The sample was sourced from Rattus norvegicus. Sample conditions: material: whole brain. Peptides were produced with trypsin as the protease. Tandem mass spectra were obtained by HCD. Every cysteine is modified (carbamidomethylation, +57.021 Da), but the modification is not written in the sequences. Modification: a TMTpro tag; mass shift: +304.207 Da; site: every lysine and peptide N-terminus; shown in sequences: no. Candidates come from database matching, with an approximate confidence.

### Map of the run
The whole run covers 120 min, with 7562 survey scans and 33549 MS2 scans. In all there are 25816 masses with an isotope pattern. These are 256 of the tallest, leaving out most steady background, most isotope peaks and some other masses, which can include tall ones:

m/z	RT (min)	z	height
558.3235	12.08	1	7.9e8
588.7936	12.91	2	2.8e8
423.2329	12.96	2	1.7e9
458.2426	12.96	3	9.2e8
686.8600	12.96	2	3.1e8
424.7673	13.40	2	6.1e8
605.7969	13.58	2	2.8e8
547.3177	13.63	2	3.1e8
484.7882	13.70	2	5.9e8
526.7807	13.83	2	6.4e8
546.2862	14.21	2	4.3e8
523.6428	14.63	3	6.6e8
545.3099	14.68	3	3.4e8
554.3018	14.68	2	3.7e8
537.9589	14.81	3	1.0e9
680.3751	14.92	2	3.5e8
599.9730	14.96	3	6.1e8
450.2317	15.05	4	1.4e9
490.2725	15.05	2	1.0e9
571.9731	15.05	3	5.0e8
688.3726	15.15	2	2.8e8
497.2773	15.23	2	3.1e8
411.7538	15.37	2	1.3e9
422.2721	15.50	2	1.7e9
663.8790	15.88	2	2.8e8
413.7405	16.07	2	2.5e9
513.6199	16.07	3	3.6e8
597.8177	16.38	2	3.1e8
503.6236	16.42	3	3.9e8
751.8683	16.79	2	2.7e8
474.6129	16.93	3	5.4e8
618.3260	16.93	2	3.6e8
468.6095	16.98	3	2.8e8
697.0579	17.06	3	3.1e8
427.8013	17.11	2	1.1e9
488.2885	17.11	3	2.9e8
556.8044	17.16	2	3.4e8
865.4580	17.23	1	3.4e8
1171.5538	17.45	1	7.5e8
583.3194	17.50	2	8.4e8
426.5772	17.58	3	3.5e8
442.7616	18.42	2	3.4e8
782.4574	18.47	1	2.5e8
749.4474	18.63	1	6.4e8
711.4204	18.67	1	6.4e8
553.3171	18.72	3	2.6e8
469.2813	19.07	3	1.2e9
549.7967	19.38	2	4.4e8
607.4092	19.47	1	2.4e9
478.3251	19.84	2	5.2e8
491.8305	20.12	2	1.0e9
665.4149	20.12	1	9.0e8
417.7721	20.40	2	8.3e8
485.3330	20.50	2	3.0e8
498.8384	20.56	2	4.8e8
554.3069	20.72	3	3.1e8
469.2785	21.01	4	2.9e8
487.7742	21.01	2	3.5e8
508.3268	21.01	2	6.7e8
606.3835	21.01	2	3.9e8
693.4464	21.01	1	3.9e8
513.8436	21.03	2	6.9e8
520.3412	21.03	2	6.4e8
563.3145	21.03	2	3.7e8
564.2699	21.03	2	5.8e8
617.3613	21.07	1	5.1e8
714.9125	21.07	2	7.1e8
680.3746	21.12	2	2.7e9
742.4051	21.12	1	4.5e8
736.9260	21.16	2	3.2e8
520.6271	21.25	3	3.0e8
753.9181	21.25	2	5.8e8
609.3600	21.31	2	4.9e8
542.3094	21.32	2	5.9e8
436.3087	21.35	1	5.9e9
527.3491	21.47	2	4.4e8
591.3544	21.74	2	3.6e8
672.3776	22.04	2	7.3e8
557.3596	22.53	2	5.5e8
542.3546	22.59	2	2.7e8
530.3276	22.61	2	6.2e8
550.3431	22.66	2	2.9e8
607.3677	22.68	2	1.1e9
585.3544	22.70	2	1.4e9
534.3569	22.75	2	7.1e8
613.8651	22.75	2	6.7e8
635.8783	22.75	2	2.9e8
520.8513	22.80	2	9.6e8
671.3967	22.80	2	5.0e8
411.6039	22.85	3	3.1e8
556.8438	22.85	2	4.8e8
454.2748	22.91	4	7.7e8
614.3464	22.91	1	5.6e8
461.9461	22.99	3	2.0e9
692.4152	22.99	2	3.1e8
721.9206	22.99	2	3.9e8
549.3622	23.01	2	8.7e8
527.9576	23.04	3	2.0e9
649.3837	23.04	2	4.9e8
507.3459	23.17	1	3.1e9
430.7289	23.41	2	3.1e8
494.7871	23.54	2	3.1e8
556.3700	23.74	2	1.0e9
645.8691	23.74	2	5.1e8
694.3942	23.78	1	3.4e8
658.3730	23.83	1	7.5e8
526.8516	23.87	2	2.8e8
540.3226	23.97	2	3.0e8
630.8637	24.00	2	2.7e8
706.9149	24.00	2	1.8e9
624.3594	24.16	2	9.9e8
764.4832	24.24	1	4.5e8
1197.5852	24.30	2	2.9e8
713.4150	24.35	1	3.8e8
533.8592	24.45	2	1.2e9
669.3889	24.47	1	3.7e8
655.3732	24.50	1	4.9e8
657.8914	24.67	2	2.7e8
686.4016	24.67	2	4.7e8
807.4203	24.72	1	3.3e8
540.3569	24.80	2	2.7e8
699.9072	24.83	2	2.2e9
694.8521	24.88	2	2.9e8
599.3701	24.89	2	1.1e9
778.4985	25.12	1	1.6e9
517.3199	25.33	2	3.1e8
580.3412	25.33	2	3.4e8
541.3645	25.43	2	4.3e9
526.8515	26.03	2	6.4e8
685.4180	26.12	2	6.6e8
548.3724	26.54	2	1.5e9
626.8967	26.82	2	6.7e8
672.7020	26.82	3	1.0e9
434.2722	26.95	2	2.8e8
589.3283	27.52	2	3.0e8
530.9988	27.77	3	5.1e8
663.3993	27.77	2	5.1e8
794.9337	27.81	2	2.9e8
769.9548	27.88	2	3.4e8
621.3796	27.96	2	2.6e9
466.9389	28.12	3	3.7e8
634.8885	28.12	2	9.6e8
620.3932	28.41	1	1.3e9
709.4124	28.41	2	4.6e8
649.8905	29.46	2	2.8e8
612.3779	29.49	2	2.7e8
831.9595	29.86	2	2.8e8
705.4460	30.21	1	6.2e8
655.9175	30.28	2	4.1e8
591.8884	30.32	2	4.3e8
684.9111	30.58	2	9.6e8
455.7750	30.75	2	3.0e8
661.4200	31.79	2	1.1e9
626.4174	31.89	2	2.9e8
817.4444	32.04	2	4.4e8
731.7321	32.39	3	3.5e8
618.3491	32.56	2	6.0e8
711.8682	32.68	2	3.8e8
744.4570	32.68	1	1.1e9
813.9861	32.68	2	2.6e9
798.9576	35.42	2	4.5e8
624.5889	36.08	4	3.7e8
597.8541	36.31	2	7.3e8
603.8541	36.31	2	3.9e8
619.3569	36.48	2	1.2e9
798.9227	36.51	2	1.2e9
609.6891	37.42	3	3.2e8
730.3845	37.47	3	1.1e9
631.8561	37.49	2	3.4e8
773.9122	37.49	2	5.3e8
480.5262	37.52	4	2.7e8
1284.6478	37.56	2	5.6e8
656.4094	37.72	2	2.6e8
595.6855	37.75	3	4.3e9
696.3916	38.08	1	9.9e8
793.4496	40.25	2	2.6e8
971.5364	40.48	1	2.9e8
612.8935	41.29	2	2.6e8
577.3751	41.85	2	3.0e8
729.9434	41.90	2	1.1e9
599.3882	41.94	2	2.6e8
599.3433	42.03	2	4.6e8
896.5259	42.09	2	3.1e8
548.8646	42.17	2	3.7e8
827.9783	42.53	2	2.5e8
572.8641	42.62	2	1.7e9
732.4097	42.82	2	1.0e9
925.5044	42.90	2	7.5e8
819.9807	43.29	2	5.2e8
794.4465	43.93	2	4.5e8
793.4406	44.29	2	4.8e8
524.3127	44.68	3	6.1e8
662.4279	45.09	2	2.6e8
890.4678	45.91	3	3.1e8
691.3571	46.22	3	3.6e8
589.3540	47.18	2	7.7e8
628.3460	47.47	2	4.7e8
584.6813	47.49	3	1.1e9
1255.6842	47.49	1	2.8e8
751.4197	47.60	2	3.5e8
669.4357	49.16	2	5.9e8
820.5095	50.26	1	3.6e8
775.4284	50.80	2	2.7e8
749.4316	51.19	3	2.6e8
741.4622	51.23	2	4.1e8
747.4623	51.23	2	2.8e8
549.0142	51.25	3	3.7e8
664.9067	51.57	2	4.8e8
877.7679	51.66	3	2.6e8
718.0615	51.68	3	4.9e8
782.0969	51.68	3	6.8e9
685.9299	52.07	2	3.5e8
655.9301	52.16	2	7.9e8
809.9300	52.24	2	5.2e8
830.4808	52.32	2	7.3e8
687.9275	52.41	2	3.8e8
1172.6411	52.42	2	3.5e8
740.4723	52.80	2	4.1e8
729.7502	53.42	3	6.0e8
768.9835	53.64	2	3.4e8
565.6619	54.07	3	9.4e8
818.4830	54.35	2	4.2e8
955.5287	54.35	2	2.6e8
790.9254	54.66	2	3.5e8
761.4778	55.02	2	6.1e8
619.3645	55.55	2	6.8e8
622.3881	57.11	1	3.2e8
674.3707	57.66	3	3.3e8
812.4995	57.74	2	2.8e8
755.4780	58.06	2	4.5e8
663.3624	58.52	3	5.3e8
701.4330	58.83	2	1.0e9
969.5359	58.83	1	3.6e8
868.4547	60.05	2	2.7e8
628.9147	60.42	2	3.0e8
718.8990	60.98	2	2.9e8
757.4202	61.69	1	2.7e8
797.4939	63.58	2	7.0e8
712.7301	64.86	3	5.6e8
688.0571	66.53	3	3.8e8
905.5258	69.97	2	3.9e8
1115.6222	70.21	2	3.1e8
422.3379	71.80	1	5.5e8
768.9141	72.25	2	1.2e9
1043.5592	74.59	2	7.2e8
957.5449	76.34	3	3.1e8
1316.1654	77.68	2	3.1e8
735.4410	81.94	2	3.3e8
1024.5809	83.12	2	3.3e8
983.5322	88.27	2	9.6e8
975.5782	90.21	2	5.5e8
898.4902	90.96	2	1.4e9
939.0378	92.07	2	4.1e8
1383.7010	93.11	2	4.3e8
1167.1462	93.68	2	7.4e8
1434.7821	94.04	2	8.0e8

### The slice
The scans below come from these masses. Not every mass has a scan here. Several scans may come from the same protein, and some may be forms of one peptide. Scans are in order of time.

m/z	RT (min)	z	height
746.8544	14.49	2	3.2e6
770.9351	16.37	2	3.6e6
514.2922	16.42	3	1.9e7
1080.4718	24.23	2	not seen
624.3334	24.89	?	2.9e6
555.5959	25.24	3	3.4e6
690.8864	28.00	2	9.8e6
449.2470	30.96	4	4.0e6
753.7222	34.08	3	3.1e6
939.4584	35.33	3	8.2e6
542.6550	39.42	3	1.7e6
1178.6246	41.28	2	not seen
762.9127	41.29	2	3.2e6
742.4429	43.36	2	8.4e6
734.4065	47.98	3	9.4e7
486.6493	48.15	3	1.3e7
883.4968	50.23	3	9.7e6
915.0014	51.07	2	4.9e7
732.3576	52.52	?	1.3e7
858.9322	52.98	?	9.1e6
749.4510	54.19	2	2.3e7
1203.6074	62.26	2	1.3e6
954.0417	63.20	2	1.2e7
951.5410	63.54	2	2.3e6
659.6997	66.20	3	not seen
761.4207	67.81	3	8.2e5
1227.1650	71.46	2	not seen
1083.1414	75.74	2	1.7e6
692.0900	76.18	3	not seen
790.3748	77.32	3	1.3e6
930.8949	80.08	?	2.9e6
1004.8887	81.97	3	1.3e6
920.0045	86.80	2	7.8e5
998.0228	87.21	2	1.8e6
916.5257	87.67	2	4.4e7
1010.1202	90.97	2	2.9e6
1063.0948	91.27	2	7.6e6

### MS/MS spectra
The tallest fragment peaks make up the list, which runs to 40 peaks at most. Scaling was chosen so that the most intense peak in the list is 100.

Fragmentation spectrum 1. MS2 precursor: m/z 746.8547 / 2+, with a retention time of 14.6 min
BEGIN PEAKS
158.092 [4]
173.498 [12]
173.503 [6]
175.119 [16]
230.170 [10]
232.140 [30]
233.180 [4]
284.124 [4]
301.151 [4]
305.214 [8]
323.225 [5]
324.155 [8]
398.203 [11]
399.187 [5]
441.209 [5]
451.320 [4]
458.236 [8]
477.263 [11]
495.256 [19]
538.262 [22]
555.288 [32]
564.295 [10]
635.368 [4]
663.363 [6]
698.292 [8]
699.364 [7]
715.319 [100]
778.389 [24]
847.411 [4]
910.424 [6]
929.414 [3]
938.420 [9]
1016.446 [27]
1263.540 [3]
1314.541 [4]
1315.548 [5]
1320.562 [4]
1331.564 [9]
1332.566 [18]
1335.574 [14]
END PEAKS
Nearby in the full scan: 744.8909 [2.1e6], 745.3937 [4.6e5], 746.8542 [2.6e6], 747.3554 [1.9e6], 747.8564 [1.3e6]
What each peak is:
175.119 y1
232.140 y2
458.236 y4
555.288 y5
715.319 y6
929.414 y8
1016.446 y9
477.263 b2
564.295 b3
663.363 b4
778.389 b5
938.420 b6
158.092 y1-NH3
441.209 y4-NH3
538.262 y5-NH3
698.292 y6-NH3
635.368 a4
910.424 a6
284.124 int PEG
324.155 int PPE
305.214 intact tag
Best hit: GDSVDCPPEGR, almost certain

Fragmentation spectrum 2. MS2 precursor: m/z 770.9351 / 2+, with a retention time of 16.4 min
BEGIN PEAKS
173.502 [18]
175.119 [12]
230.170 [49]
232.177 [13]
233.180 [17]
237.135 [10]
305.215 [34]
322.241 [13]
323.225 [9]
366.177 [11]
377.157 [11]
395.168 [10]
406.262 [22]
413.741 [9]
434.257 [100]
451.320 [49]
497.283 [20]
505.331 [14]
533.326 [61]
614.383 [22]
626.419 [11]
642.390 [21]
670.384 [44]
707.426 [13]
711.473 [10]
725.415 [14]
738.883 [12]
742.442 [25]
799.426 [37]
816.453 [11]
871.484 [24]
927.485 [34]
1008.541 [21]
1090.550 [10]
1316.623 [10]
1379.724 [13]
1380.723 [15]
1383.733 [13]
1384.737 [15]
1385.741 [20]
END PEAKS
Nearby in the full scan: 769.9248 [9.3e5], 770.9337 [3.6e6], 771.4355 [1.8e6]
What each peak is:
451.320 y1
614.383 y2
742.442 y3
871.484 y4
1008.541 y5
434.257 b1
533.326 b2
670.384 b3
799.426 b4
927.485 b5
1090.550 b6
725.415 y3-NH3
406.262 a1
505.331 a2
642.390 a3
237.135 int VH
366.177 int VHE
377.157 int HEQ-H2O
395.168 int HEQ
305.215 intact tag
Best hit: EVHEQYK, almost certain

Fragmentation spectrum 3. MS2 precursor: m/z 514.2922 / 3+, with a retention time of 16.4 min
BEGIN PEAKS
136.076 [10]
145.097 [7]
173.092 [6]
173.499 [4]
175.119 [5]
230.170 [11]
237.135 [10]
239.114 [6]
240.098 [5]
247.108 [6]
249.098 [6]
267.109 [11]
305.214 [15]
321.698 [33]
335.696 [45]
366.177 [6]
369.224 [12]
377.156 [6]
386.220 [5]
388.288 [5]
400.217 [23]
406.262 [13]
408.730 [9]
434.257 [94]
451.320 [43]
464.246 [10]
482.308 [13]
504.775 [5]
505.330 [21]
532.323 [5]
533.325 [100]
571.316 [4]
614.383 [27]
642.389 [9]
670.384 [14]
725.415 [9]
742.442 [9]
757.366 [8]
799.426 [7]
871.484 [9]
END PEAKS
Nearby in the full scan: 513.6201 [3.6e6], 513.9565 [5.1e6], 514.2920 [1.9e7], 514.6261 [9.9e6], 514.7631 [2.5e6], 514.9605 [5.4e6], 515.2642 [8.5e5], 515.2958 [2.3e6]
The same neutral mass as scan 2, at another charge and at about the same time. Shared peaks include scan 2's b1, b2, b3, b4, y1, y2, y3 and y4.
What each peak is:
451.320 y1
614.383 y2
742.442 y3
871.484 y4
504.775 y5 2+
434.257 b1
533.325 b2
670.384 b3
335.696 b3 2+
799.426 b4
400.217 b4 2+
464.246 b5 2+
725.415 y3-NH3
406.262 a1
505.330 a2
642.389 a3
237.135 int VH
239.114 int HE-CO
249.098 int HE-H2O
267.109 int HE
366.177 int VHE
136.076 imm Y
305.214 intact tag
Best hit: EVHEQYK, almost certain

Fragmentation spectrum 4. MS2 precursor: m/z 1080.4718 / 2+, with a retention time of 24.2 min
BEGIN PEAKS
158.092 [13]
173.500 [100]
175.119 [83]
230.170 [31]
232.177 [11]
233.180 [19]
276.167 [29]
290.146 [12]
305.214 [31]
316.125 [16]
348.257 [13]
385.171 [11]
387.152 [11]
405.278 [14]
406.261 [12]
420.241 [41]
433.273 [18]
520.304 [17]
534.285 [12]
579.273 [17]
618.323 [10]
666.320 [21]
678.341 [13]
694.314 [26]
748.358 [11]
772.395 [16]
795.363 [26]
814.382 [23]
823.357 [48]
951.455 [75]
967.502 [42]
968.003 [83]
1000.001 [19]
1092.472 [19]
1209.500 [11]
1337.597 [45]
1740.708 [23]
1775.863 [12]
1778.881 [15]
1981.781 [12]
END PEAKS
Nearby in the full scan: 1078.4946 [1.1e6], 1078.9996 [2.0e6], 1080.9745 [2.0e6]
What each peak is:
175.119 y1
276.167 y2
579.273 y5
678.341 y6
951.455 y8
1337.597 y12
1740.708 y15
420.241 b1
534.285 b2
694.314 b3
823.357 b4
1209.500 b8
158.092 y1-NH3
666.320 a3
795.363 a4
387.152 int PSSD
305.214 intact tag
Best hit: DNCEPSSDCLVSSETR, highly likely

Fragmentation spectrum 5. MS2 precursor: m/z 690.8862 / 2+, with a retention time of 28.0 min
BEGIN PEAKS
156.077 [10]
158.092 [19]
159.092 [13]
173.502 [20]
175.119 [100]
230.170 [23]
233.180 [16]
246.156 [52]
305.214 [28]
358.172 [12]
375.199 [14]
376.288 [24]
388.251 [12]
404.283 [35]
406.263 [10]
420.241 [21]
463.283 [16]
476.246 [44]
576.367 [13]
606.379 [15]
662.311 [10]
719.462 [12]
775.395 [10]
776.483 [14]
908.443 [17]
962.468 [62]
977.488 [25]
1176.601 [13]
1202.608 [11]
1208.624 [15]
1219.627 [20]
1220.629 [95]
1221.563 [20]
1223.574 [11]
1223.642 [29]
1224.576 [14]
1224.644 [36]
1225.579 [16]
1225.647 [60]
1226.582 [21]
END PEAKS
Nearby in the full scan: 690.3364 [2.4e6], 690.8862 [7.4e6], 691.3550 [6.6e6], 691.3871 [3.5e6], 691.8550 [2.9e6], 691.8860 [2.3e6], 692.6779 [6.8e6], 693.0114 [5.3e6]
What each peak is:
175.119 y1
375.199 y3
476.246 y4
662.311 y6
775.395 y7
977.488 y9
404.283 b1
606.379 b3
719.462 b4
776.483 b5
158.092 y1-NH3
358.172 y3-NH3
376.288 a1
305.214 intact tag
Best hit: VTTLGETAER, almost certain

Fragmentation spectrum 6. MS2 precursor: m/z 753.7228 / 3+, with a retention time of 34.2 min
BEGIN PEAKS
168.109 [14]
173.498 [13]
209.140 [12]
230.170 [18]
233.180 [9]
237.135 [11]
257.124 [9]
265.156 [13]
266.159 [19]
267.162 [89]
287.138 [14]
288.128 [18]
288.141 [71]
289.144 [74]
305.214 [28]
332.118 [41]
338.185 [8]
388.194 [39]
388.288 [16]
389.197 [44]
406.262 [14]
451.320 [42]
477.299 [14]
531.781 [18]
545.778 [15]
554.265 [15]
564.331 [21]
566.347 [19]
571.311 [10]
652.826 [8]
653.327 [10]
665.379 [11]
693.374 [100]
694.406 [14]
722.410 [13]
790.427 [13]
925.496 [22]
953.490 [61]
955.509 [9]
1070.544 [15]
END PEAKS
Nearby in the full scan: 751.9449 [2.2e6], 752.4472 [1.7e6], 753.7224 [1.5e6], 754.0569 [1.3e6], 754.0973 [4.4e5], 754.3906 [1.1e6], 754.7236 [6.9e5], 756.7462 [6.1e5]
What each peak is:
451.320 y1
566.347 y2
694.406 y3
955.509 y5
1070.544 y6
406.262 b1
477.299 b2
564.331 b3
693.374 b4
790.427 b5
953.490 b6
545.778 b7 2+
652.826 b9 2+
665.379 a4
925.496 a6
305.214 intact tag
653.327 b9 2+ 13C
Best hit: TASEPYHVDNFQDK, almost certain

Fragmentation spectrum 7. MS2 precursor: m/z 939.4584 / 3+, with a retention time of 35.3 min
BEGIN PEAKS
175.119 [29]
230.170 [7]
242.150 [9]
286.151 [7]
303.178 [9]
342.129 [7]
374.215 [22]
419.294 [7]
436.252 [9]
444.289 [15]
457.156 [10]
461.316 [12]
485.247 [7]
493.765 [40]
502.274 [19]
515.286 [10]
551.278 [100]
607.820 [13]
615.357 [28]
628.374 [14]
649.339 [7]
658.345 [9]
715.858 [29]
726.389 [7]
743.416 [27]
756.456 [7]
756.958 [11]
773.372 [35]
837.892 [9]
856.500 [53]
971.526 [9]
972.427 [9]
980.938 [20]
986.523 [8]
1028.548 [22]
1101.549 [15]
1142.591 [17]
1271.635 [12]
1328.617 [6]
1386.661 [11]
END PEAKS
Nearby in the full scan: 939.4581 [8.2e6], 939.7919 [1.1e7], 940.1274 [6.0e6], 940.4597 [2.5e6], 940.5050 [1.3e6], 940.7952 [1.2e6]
What each peak is:
175.119 y1
303.178 y2
374.215 y3
502.274 y4
615.357 y5
743.416 y6
856.500 y7
971.526 y8
1028.548 y9
1142.591 y10
1271.635 y11
1386.661 y12
461.316 b1
436.252 b5 2+
986.523 b6
493.765 b6 2+
1101.549 b7
551.278 b7 2+
607.820 b8 2+
658.345 b9 2+
715.858 b10 2+
773.372 b11 2+
837.892 b12 2+
980.938 b15 2+
286.151 y2-NH3
485.247 y4-NH3
726.389 y6-NH3
628.374 b3-NH3
649.339 b9-H2O 2+
972.427 b15-NH3 2+
242.150 int IQ
342.129 int PED
457.156 int PEDD
Best hit: RPSPEDDLTDDENGDIQLQAQR, almost certain

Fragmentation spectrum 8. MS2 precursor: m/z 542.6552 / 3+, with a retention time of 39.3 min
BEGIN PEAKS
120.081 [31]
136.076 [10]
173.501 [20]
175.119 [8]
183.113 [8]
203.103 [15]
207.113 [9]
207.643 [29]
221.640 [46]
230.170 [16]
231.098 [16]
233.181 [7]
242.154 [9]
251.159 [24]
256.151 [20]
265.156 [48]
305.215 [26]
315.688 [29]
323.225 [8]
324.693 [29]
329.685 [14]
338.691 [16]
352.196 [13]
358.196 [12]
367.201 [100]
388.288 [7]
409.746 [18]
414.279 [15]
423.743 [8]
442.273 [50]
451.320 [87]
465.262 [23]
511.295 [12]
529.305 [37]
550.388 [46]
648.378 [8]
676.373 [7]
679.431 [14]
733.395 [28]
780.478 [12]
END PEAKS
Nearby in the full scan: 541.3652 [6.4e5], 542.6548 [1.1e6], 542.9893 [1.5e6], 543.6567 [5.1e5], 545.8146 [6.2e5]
What each peak is:
451.320 y1
550.388 y2
679.431 y3
780.478 y4
442.273 b1
221.640 b1 2+
529.305 b2
265.156 b2 2+
676.373 b3
338.691 b3 2+
733.395 b4
367.201 b4 2+
423.743 b5 2+
511.295 b2-H2O
256.151 b2-H2O 2+
329.685 b3-H2O 2+
358.196 b4-H2O 2+
465.262 b6-H2O 2+
414.279 a1
648.378 a3
203.103 int TE-CO
231.098 int TE
120.081 imm F
305.215 intact tag
Best hit: HSFGLTEVK, almost certain

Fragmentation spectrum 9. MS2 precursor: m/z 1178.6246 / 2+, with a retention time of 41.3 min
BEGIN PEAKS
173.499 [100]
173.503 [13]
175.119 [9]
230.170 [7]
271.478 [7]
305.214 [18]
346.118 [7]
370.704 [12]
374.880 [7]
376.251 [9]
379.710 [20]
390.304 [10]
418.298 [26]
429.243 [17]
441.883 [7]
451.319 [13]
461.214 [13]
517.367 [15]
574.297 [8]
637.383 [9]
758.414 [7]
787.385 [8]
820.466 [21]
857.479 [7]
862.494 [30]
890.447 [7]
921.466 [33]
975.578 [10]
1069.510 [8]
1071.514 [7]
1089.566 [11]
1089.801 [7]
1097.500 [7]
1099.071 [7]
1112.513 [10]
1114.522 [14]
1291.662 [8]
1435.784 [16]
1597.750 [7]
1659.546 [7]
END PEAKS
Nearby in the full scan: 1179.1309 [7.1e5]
What each peak is:
451.319 y1
637.383 y3
862.494 y5
975.578 y6
1435.784 y10
418.298 b1
517.367 b2
921.466 b5
390.304 a1
461.214 int PPHE
574.297 int PPHEL
305.214 intact tag
Best hit: LVCEDPPHELPQEGK, almost certain

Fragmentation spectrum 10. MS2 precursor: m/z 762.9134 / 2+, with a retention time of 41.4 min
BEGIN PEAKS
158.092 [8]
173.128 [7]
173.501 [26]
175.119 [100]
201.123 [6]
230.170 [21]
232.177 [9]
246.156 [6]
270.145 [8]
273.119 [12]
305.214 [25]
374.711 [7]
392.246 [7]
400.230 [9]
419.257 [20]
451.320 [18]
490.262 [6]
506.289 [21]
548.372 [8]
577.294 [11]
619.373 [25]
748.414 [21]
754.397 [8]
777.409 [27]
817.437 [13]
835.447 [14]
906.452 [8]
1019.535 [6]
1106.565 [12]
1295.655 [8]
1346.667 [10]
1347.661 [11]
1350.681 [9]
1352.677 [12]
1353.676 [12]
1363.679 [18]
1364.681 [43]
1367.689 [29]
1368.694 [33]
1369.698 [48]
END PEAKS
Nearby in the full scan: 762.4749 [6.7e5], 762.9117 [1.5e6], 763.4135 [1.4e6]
What each peak is:
175.119 y1
490.262 y4
577.294 y5
777.409 y7
906.452 y8
1019.535 y9
1106.565 y10
419.257 b1
506.289 b2
619.373 b3
748.414 b4
835.447 b5
158.092 y1-NH3
273.119 y2-NH3
817.437 b5-H2O
754.397 p-NH3 2+
173.128 int SL-CO
201.123 int SL
305.214 intact tag
Best hit: NSLESISSIDR, almost certain

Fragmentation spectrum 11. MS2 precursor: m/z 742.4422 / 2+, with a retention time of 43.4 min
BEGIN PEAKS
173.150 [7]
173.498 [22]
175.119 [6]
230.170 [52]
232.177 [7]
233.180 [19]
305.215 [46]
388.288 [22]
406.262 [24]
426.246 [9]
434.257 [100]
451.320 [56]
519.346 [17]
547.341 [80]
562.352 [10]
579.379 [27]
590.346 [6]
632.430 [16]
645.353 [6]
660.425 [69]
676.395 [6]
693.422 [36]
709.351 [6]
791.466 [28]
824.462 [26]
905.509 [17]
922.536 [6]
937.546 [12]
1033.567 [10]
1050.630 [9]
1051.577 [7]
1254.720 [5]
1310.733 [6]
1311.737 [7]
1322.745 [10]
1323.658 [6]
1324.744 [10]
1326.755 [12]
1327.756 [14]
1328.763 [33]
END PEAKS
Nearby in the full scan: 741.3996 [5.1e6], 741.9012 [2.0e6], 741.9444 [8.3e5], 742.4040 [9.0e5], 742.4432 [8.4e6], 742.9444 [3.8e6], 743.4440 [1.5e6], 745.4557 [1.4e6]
What each peak is:
451.320 y1
579.379 y2
693.422 y3
824.462 y4
937.546 y5
1050.630 y6
434.257 b1
547.341 b2
660.425 b3
791.466 b4
905.509 b5
1033.567 b6
562.352 y2-NH3
676.395 y3-NH3
406.262 a1
519.346 a2
632.430 a3
305.215 intact tag
Best hit: ELLMNQK, almost certain

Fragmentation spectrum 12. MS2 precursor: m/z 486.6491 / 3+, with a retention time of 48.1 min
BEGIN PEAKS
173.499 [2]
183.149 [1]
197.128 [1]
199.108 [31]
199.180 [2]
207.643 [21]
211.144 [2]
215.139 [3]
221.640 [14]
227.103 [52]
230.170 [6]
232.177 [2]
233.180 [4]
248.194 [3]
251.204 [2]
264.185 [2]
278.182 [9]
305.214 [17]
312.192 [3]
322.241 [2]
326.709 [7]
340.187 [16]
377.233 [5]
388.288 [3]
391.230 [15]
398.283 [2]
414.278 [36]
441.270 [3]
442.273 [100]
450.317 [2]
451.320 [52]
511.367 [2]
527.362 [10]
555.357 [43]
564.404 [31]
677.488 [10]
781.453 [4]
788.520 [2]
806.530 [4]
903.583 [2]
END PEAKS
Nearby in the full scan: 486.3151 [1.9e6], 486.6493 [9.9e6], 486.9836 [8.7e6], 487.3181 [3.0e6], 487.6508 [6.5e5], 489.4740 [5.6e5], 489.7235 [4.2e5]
What each peak is:
451.320 y1
564.404 y2
677.488 y3
806.530 y4
903.583 y5
442.273 b1
221.640 b1 2+
555.357 b2
278.182 b2 2+
326.709 b3 2+
781.453 b4
391.230 b4 2+
788.520 y4-H2O
414.278 a1
527.362 a2
183.149 int LP-CO
199.108 int PE-CO
211.144 int LP
227.103 int PE
340.187 int LPE
305.214 intact tag
Best hit: HLPEIIK, almost certain

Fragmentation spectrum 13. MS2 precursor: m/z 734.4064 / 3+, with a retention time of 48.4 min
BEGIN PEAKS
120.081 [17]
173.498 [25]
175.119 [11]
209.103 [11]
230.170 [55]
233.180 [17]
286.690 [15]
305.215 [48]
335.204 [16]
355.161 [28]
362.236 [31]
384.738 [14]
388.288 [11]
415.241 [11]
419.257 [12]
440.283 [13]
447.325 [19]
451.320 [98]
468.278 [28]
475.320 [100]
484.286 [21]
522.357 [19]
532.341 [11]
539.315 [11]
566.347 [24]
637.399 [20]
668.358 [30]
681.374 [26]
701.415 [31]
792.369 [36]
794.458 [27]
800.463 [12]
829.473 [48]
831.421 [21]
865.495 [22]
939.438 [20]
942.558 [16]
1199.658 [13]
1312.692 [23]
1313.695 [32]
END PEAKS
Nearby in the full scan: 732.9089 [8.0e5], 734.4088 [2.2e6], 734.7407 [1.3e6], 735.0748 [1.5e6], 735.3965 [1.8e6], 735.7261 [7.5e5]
What each peak is:
451.320 y1
566.347 y2
681.374 y3
794.458 y4
865.495 y5
362.236 b1
475.320 b2
701.415 b4
829.473 b5
942.558 b6
1199.658 b8
447.325 a2
209.103 int HA
355.161 int PEQ
305.215 intact tag
Best hit: GLPEQLQEHAIDDK, almost certain

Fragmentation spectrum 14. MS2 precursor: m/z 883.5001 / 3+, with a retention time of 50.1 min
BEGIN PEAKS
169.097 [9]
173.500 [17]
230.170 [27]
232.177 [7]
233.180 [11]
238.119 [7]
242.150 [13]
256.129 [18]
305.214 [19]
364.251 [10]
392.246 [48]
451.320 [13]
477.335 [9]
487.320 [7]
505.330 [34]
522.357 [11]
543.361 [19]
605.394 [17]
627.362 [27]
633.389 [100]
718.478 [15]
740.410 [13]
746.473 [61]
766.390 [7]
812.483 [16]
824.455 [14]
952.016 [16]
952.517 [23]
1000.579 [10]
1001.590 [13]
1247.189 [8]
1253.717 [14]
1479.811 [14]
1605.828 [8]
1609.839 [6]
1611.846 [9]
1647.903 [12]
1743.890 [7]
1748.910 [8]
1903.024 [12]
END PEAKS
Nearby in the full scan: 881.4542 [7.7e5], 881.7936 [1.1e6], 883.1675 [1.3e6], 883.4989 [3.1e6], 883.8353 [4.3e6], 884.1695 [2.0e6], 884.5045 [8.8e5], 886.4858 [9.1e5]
What each peak is:
451.320 y1
812.483 y4
1253.717 y8
627.362 y8 2+
1479.811 y10
740.410 y10 2+
1647.903 y12
824.455 y12 2+
1903.024 y15
952.016 y15 2+
392.246 b1
505.330 b2
633.389 b3
746.473 b4
1001.590 b7
487.320 b2-H2O
364.251 a1
477.335 a2
605.394 a3
718.478 a4
169.097 int PA
238.119 int PAS-H2O
242.150 int LQ
256.129 int PAS
305.214 intact tag
952.517 y15 2+ 13C
Best hit: SLQLPASPAPEPSTRPTYK, almost certain

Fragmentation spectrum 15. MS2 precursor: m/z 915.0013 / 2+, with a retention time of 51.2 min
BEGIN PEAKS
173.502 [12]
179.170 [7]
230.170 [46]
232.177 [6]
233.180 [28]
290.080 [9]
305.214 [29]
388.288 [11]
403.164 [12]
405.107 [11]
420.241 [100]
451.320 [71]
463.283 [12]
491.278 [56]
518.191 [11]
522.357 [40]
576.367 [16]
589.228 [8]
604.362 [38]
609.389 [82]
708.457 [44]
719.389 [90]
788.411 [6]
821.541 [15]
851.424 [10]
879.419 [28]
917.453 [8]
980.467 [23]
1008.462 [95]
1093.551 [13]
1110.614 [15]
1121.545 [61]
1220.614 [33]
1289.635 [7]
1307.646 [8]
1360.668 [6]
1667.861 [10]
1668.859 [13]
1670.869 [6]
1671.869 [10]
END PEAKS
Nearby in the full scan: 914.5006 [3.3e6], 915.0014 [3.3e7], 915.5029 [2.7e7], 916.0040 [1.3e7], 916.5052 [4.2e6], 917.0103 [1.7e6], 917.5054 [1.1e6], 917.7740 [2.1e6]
What each peak is:
451.320 y1
522.357 y2
609.389 y3
708.457 y4
821.541 y5
1110.614 y7
420.241 b1
491.278 b2
604.362 b3
719.389 b4
879.419 b5
1008.462 b6
1121.545 b7
1220.614 b8
1307.646 b9
1289.635 b9-H2O
1360.668 b10-H2O
463.283 a2
576.367 a3
851.424 a5
980.467 a6
1093.551 a7
290.080 int CE
403.164 int CEI
405.107 int DCE
518.191 int LDCE
305.214 intact tag
Best hit: DALDCEIVSAK, almost certain

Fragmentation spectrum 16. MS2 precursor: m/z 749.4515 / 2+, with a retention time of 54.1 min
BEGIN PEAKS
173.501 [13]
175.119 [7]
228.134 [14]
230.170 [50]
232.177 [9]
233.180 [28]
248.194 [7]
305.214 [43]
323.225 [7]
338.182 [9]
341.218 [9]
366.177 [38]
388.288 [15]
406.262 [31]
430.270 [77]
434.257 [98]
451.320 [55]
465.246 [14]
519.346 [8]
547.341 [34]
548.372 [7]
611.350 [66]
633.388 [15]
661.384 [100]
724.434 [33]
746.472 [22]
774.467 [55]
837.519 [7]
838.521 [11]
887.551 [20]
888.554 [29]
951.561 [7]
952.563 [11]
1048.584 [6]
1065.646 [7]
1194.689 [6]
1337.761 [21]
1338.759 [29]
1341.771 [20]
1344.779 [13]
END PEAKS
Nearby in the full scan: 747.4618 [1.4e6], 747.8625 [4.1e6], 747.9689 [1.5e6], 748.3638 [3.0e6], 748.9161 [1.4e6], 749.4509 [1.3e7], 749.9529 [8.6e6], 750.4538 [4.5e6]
What each peak is:
451.320 y1
611.350 y2
724.434 y3
837.519 y4
951.561 y5
434.257 b1
547.341 b2
661.384 b3
774.467 b4
887.551 b5
406.262 a1
519.346 a2
633.388 a3
746.472 a4
228.134 int LN
341.218 int LNI
305.214 intact tag
Best hit: ELNIICK, almost certain

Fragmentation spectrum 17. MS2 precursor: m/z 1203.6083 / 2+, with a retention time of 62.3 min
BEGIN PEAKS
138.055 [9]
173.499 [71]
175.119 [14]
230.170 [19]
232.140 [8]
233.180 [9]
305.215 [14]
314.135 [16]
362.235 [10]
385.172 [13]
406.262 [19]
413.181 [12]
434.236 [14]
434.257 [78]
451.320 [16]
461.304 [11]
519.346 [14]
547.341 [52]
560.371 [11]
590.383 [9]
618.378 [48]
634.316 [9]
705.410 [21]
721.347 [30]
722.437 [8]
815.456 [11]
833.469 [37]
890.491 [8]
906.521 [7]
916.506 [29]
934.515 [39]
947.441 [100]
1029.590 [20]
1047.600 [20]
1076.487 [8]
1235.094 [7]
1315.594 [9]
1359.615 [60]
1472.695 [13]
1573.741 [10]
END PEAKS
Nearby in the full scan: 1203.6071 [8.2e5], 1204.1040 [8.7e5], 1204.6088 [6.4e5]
What each peak is:
175.119 y1
232.140 y2
434.236 y4
634.316 y6
721.347 y7
947.441 y9
1076.487 y10
1359.615 y12
1472.695 y13
1573.741 y14
434.257 b1
547.341 b2
618.378 b3
705.410 b4
833.469 b5
934.515 b6
1047.600 b7
815.456 b5-H2O
916.506 b6-H2O
1029.590 b7-H2O
406.262 a1
519.346 a2
590.383 a3
906.521 a6
314.135 int PES
385.172 int PESA
413.181 int PWE
305.215 intact tag
Best hit: ELASQTLPWEPESAETTGR, almost certain

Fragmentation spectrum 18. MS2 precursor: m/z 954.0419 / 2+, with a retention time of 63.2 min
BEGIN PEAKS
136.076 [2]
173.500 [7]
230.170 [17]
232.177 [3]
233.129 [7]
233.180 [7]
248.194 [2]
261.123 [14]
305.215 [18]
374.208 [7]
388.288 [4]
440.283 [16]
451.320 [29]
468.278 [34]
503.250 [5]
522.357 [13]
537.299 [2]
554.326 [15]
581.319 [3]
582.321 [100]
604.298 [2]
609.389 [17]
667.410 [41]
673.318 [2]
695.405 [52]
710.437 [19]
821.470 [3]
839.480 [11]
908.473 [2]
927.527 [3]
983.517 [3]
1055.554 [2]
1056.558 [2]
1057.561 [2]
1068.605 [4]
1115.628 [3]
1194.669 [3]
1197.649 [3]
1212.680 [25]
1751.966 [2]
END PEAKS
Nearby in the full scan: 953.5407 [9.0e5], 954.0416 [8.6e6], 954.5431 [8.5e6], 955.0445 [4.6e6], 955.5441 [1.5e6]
What each peak is:
451.320 y1
522.357 y2
609.389 y3
710.437 y4
839.480 y5
1115.628 y7
1212.680 y8
468.278 b1
582.321 b2
695.405 b3
1068.605 b6
1197.649 b7
821.470 y5-H2O
1194.669 y8-H2O
440.283 a1
554.326 a2
667.410 a3
233.129 int PY-CO
261.123 int PY
374.208 int IPY
503.250 int PYIE
604.298 int PYIET
136.076 imm Y
305.215 intact tag
Best hit: YNIPYIETSAK, almost certain

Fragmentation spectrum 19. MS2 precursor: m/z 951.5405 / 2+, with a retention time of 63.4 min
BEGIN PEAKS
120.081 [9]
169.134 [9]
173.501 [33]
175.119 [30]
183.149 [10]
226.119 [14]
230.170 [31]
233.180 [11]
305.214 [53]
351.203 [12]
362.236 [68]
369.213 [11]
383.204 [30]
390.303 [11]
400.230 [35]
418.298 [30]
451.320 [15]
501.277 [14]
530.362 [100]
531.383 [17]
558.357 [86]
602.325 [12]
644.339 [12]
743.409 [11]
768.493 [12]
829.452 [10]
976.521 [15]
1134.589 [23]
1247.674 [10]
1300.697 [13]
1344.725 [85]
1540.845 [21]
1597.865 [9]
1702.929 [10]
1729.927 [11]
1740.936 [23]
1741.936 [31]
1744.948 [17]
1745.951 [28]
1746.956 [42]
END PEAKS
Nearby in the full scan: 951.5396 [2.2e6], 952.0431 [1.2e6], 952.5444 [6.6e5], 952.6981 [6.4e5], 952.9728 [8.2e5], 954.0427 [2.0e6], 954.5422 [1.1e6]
What each peak is:
175.119 y1
400.230 y3
501.277 y4
602.325 y5
829.452 y7
976.521 y8
1134.589 y10
1247.674 y11
1344.725 y12
1540.845 y14
362.236 b1
558.357 b3
768.493 b5
383.204 y3-NH3
530.362 a3
226.119 int PQ
369.213 int PLGT
644.339 int PLGTFQ
120.081 imm F
305.214 intact tag
Best hit: GPVPLGTFQVTTPQR, almost certain

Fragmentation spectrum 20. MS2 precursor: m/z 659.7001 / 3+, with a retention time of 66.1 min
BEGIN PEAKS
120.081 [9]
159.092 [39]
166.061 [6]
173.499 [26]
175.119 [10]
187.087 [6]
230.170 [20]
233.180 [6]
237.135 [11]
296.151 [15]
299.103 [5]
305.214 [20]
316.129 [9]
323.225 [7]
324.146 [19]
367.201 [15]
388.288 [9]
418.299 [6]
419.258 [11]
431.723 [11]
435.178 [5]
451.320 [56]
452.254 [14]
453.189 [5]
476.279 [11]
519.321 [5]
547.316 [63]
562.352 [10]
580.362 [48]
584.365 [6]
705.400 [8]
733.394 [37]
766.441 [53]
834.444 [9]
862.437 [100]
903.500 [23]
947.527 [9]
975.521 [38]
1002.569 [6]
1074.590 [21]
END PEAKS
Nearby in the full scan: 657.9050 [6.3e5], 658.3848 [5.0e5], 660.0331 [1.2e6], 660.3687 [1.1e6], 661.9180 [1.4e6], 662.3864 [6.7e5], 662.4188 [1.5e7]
What each peak is:
451.320 y1
580.362 y2
766.441 y3
903.500 y4
452.254 y4 2+
1002.569 y5
419.258 b1
476.279 b2
547.316 b3
733.394 b4
862.437 b5
975.521 b6
1074.590 b7
562.352 y2-H2O
519.321 a3
705.400 a4
834.444 a5
947.527 a6
237.135 int VH
296.151 int HW-CO
316.129 int WE
324.146 int HW
435.178 int HWE-H2O
453.189 int HWE
159.092 imm W
305.214 intact tag
Best hit: NGAWEIVHWEK, almost certain

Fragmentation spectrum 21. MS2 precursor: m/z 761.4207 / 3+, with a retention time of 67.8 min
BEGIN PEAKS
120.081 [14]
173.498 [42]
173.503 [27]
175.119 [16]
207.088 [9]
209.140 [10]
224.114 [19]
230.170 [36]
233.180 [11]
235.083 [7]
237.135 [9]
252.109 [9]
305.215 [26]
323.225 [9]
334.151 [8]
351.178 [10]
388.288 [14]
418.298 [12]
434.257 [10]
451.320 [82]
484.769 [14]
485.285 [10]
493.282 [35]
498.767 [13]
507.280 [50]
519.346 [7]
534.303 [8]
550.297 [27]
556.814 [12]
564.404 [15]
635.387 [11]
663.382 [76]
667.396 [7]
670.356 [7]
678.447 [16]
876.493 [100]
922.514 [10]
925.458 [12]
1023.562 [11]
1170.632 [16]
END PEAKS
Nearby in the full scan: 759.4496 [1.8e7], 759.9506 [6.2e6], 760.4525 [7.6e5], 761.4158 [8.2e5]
What each peak is:
451.320 y1
564.404 y2
678.447 y3
922.514 y5
1023.562 y6
1170.632 y7
493.282 b2
550.297 b3
663.382 b4
876.493 b6
507.280 b7 2+
556.814 b8 2+
498.767 b7-NH3 2+
635.387 a4
209.140 int HV-CO
224.114 int NH-CO
237.135 int HV
252.109 int NH
351.178 int VNH
120.081 imm F
305.215 intact tag
Best hit: GMGLVNHVFTEDNLK, almost certain

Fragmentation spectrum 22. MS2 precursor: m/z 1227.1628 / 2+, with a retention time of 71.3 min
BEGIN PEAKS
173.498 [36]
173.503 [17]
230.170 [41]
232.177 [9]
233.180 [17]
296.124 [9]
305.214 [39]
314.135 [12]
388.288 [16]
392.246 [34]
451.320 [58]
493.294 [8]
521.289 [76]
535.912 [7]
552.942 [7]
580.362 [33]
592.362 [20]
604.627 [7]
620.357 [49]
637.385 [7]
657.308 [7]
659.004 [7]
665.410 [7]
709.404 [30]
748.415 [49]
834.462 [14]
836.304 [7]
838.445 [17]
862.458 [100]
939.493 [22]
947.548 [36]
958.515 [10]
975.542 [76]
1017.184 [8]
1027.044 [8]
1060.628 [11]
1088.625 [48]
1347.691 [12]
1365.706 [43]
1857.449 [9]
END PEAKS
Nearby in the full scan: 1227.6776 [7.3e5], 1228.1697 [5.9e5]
What each peak is:
451.320 y1
580.362 y2
709.404 y3
838.445 y4
939.493 y5
1365.706 y9
392.246 b1
521.289 b2
620.357 b3
748.415 b4
862.458 b5
975.542 b6
1088.625 b7
1347.691 y9-H2O
958.515 b6-NH3
493.294 a2
592.362 a3
834.462 a5
947.548 a6
1060.628 a7
296.124 int PDT-H2O
314.135 int PDT
657.308 int PDTITE
305.214 intact tag
Best hit: SEVQNLLPDTITEEEK, almost certain

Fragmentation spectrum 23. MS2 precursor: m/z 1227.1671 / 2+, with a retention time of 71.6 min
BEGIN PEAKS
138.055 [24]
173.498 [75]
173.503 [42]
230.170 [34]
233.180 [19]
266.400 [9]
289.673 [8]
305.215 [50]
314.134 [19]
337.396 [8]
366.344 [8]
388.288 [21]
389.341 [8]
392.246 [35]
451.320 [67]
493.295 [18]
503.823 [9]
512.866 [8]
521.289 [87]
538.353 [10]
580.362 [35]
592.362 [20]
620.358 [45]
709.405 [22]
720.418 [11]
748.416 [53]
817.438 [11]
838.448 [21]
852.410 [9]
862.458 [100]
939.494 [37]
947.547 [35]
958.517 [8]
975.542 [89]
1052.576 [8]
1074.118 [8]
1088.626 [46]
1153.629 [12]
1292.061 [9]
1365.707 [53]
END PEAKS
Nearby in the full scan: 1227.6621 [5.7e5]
The same precursor as scan 22 and at about the same time. The peaks in common include that scan's b6, b7, y1, y2, y3, y4, y5 and y9.
What each peak is:
451.320 y1
580.362 y2
709.405 y3
838.448 y4
939.494 y5
1052.576 y6
1153.629 y7
1365.707 y9
392.246 b1
521.289 b2
620.358 b3
748.416 b4
862.458 b5
975.542 b6
1088.626 b7
958.517 b6-NH3
493.295 a2
592.362 a3
720.418 a4
947.547 a6
314.134 int PDT
305.215 intact tag
Best hit: SEVQNLLPDTITEEEK, almost certain

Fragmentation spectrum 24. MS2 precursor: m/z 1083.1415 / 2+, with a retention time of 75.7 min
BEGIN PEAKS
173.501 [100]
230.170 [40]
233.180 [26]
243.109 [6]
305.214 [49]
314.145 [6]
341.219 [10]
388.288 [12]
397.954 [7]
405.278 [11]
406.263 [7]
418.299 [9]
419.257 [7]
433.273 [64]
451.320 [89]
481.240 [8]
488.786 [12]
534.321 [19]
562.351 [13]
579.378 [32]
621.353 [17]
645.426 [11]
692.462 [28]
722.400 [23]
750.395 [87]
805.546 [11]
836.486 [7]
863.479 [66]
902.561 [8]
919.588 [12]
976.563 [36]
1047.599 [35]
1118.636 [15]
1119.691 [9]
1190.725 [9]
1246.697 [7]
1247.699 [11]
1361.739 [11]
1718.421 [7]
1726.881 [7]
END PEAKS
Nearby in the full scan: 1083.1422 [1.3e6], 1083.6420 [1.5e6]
What each peak is:
451.320 y1
579.378 y2
692.462 y3
805.546 y4
919.588 y5
433.273 b1
534.321 b2
621.353 b3
750.395 b4
863.479 b5
976.563 b6
1047.599 b7
1118.636 b8
1246.697 b9
562.351 y2-NH3
902.561 y5-NH3
405.278 a1
722.400 a4
243.109 int QN
314.145 int AQN
341.219 int NLL
305.214 intact tag
1247.699 b9 13C
Best hit: QTSEILAAQNLLQK, almost certain

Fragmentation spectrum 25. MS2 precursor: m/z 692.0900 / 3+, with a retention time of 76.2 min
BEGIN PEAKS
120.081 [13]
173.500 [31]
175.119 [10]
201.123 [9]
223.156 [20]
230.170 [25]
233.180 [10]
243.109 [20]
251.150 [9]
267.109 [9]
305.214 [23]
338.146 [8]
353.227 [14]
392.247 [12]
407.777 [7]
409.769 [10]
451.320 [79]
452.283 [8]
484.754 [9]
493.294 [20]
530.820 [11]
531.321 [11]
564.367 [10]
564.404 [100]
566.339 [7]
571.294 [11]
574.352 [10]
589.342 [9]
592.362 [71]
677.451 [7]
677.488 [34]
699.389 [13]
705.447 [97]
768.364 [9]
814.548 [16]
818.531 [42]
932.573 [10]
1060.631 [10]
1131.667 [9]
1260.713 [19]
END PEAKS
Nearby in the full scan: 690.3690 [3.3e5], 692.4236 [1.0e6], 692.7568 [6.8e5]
What each peak is:
451.320 y1
564.404 y2
677.488 y3
814.548 y4
407.777 y4 2+
392.247 b1
493.294 b2
592.362 b3
705.447 b4
818.531 b5
932.573 b6
1060.631 b7
1131.667 b8
1260.713 b9
699.389 b10 2+
574.352 b3-H2O
564.367 a3
677.451 a4
201.123 int TV
223.156 int HI-CO
243.109 int NQ
251.150 int HI
267.109 int EH
338.146 int AEH
305.214 intact tag
Best hit: STVLINQAEHILK, almost certain

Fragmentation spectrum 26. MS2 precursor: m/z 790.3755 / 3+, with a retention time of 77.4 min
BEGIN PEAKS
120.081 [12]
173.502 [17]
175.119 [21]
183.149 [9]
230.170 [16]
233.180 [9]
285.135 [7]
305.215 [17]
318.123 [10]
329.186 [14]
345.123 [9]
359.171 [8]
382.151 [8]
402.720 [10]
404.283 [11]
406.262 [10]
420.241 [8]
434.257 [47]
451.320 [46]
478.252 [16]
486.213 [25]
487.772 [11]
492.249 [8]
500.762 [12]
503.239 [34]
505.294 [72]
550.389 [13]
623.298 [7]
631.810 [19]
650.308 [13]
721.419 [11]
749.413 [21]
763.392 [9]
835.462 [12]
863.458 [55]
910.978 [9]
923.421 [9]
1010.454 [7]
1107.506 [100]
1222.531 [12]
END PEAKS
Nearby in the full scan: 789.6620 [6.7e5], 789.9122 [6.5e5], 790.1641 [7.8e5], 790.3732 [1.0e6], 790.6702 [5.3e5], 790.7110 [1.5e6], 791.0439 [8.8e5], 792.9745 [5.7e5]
What each peak is:
175.119 y1
503.239 y4
650.308 y5
763.392 y6
923.421 y7
1010.454 y8
1107.506 y9
1222.531 y10
434.257 b1
505.294 b2
749.413 b4
863.458 b5
500.762 b6 2+
631.810 b8 2+
318.123 y2-NH3
486.213 y4-NH3
492.249 b6-NH3 2+
623.298 b8-NH3 2+
406.262 a1
721.419 a4
835.462 a5
285.135 int HF
345.123 int PSC
359.171 int PFN
120.081 imm F
305.215 intact tag
Best hit: EAPFNHFDPSCLFPACR, almost certain

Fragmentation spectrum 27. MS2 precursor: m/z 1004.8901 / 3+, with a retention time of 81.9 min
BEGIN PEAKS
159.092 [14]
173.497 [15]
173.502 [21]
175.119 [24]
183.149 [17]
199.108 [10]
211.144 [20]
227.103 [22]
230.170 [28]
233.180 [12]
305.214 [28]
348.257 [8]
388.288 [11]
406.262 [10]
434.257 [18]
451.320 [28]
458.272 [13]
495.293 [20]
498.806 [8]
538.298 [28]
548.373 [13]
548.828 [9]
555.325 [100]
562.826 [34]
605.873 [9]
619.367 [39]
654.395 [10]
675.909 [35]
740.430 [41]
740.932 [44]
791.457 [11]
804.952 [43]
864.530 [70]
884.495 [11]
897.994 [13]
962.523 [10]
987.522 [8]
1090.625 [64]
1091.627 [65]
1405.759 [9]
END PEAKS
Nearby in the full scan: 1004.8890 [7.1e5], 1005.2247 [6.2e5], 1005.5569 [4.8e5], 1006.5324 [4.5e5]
What each peak is:
175.119 y1
458.272 y4
555.325 y5
654.395 y6
864.530 y8
1090.625 y10
434.257 b1
562.826 b4 2+
619.367 b5 2+
675.909 b6 2+
740.430 b7 2+
804.952 b8 2+
897.994 b9 2+
538.298 y5-NH3
406.262 a1
183.149 int PL-CO
199.108 int PE-CO
211.144 int PL
227.103 int PE
159.092 imm W
305.214 intact tag
740.932 b7 2+ 13C
1091.627 y10 13C
Best hit: EKEELIEEWQPEPLVPPVSR, almost certain

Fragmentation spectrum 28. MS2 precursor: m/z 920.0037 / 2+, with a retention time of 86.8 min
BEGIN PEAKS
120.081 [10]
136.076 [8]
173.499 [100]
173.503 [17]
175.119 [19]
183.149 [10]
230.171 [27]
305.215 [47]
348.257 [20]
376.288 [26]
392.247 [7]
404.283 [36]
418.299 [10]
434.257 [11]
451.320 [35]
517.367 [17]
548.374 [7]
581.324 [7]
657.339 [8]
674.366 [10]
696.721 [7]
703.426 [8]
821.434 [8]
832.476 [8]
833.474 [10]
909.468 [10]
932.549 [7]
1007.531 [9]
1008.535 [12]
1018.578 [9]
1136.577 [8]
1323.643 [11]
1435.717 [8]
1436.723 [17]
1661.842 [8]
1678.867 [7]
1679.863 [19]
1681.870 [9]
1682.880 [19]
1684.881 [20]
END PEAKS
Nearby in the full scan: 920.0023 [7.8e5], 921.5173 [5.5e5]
What each peak is:
175.119 y1
674.366 y6
821.434 y7
1007.531 y9
1136.577 y10
1435.717 y13
404.283 b1
517.367 b2
703.426 b4
832.476 b5
1018.578 b7
657.339 y6-NH3
376.288 a1
120.081 imm F
305.215 intact tag
Best hit: VLGEEVSFPLTMGR, almost certain

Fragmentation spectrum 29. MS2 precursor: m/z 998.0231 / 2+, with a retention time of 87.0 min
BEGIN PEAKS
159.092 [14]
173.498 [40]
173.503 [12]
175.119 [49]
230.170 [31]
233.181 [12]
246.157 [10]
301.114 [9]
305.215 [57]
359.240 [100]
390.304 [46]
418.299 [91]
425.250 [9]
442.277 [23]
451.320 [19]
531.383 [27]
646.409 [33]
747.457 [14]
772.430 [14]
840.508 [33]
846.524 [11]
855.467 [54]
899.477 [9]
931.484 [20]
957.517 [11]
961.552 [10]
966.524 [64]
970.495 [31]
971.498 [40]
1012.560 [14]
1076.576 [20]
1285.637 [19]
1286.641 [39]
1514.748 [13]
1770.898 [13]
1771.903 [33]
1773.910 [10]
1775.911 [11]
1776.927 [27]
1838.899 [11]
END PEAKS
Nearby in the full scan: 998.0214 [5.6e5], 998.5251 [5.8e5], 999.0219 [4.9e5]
What each peak is:
175.119 y1
246.157 y2
359.240 y3
772.430 y7
418.299 b1
531.383 b2
646.409 b3
747.457 b4
846.524 b5
961.552 b6
1076.576 b7
855.467 y8-CH4SO
970.495 y9-CH4SO
1285.637 y12-CH4SO
390.304 a1
301.114 int AND
305.215 intact tag
Best hit: LLDTVDDM[Oxidation]LANDIAR, almost certain

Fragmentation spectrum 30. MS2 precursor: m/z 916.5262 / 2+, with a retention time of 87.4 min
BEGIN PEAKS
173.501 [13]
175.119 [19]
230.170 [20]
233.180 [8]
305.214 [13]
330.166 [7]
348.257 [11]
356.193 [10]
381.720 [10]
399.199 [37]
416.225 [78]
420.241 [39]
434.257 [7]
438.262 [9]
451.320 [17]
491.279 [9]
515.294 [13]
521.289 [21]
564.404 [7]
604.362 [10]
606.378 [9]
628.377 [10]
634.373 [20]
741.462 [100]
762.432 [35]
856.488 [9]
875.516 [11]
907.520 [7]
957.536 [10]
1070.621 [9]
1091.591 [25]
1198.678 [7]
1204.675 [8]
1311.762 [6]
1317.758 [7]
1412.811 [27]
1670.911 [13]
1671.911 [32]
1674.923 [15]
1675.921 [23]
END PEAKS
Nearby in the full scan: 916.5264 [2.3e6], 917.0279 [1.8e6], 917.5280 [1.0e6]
What each peak is:
451.320 y1
564.404 y2
434.257 b1
491.279 b2
604.362 b3
907.520 p-H2O 2+
305.214 intact tag
Best hit: EGIFAVDTMLK, more likely than not

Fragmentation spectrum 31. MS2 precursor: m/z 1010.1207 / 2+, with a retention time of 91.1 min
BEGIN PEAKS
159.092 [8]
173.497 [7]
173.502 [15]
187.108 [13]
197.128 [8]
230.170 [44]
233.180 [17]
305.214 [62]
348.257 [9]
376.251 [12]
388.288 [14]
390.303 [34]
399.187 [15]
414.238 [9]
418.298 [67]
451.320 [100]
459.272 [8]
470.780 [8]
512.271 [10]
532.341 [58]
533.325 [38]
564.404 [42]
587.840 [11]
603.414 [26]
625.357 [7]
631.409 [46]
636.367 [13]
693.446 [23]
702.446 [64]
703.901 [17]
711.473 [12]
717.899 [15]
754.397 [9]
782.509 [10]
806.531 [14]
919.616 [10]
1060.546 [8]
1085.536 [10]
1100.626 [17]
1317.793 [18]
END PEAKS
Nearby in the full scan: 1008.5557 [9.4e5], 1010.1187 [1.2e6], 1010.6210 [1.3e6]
What each peak is:
451.320 y1
564.404 y2
693.446 y3
806.531 y4
919.616 y5
1317.793 y9
418.298 b1
532.341 b2
631.409 b3
702.446 b4
1100.626 b8
390.303 a1
603.414 a3
187.108 int VS
197.128 int PV
399.187 int PVSD
512.271 int PVSDI
625.357 int PVSDII
305.214 intact tag
Best hit: LNVAPVSDIIEIK, almost certain

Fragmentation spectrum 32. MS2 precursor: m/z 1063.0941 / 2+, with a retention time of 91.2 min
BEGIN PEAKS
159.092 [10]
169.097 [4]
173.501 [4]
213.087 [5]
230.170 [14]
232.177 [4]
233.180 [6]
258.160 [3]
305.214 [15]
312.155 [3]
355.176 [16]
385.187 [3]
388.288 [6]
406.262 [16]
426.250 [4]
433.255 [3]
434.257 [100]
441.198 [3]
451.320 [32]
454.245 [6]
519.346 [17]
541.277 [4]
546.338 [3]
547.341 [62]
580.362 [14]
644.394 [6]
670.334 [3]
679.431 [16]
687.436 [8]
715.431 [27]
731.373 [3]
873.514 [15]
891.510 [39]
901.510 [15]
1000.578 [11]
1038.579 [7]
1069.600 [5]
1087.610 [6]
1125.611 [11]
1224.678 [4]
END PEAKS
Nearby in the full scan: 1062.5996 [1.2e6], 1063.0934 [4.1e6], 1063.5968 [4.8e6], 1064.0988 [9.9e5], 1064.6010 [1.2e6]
What each peak is:
451.320 y1
580.362 y2
679.431 y3
891.510 y5
1038.579 y6
1125.611 y7
1224.678 y8
434.257 b1
547.341 b2
644.394 b3
715.431 b4
901.510 b5
1000.578 b6
1087.610 b7
1069.600 b7-H2O
406.262 a1
519.346 a2
687.436 a4
873.514 a5
169.097 int PA
213.087 int PD
312.155 int PDV
355.176 int PAW
441.198 int PDVE
454.245 int PAWV
541.277 int PAWVS
159.092 imm W
305.214 intact tag
Best hit: ELPAWVSFPDVEK, almost certain

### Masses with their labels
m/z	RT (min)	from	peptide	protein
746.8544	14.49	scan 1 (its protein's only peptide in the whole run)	GDSVDCPPEGR	Cbarp (rests on one peptide)
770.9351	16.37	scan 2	EVHEQYK	Ro60
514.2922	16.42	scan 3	EVHEQYK	Ro60
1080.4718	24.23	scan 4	DNCEPSSDCLVSSETR	Zfyve9
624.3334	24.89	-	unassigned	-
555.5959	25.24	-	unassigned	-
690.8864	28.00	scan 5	VTTLGETAER	Spta1
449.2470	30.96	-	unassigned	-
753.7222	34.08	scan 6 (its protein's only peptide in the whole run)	TASEPYHVDNFQDK	Ttl (rests on one peptide)
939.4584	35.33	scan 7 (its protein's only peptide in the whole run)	RPSPEDDLTDDENGDIQLQAQR	Nedd4a (rests on one peptide)
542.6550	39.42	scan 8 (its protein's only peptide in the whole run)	HSFGLTEVK	Klhl11 (rests on one peptide)
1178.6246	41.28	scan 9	LVCEDPPHELPQEGK	Pde2a
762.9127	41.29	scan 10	NSLESISSIDR	Scrib
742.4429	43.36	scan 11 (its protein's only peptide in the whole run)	ELLMNQK	Fam107b (rests on one peptide)
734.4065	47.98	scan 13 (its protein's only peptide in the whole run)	GLPEQLQEHAIDDK	Safb (rests on one peptide)
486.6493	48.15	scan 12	HLPEIIK	Spta1
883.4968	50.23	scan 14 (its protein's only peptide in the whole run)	SLQLPASPAPEPSTRPTYK	Plekha6 (rests on one peptide)
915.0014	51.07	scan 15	DALDCEIVSAK	Cap2
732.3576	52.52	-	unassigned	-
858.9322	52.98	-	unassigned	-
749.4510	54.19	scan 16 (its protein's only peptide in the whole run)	ELNIICK	Suox (rests on one peptide)
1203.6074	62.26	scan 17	ELASQTLPWEPESAETTGR	Scrib
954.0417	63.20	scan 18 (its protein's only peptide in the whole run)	YNIPYIETSAK	Mras (rests on one peptide)
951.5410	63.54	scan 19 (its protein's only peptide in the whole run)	GPVPLGTFQVTTPQR	Lbr (rests on one peptide)
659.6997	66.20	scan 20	NGAWEIVHWEK	Atp8a1
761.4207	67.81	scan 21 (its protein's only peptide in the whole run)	GMGLVNHVFTEDNLK	Ppat (rests on one peptide)
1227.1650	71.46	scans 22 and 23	SEVQNLLPDTITEEEK	Smg1
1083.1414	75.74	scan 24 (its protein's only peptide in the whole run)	QTSEILAAQNLLQK	Uaca (rests on one peptide)
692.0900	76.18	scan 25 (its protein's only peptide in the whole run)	STVLINQAEHILK	Mid2 (rests on one peptide)
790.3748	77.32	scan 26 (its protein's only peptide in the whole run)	EAPFNHFDPSCLFPACR	Ca3 (rests on one peptide)
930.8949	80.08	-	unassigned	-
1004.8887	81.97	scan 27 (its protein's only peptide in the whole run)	EKEELIEEWQPEPLVPPVSR	Sptlc1 (rests on one peptide)
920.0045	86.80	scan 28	VLGEEVSFPLTMGR	Pde2a
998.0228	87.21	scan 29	LLDTVDDM[Oxidation]LANDIAR	Ehd1
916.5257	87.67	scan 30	EGIFAVDTMLK (uncertain)	Trip12, if the peptide is right
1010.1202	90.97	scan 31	LNVAPVSDIIEIK	Etfa
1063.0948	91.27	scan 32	ELPAWVSFPDVEK	Esyt1

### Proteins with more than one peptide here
- Scans 5 and 12: 2 peptides of Spectrin alpha chain, erythrocytic 1 (Spta1, D4A678). These scans cover residues 1237-1246 and 2129-2135 of its 2415 residues.
- Scans 9 and 28: 2 peptides of cGMP-dependent 3',5'-cyclic phosphodiesterase (Pde2a, Q01062). These scans cover residues 83-97 and 270-283 of its 928 residues.
- Scans 10 and 17: 2 peptides of Scribble planar cell polarity protein (Scrib, A0ABK0LKA1). These scans cover residues 1203-1213 and 1225-1243 of its 1663 residues.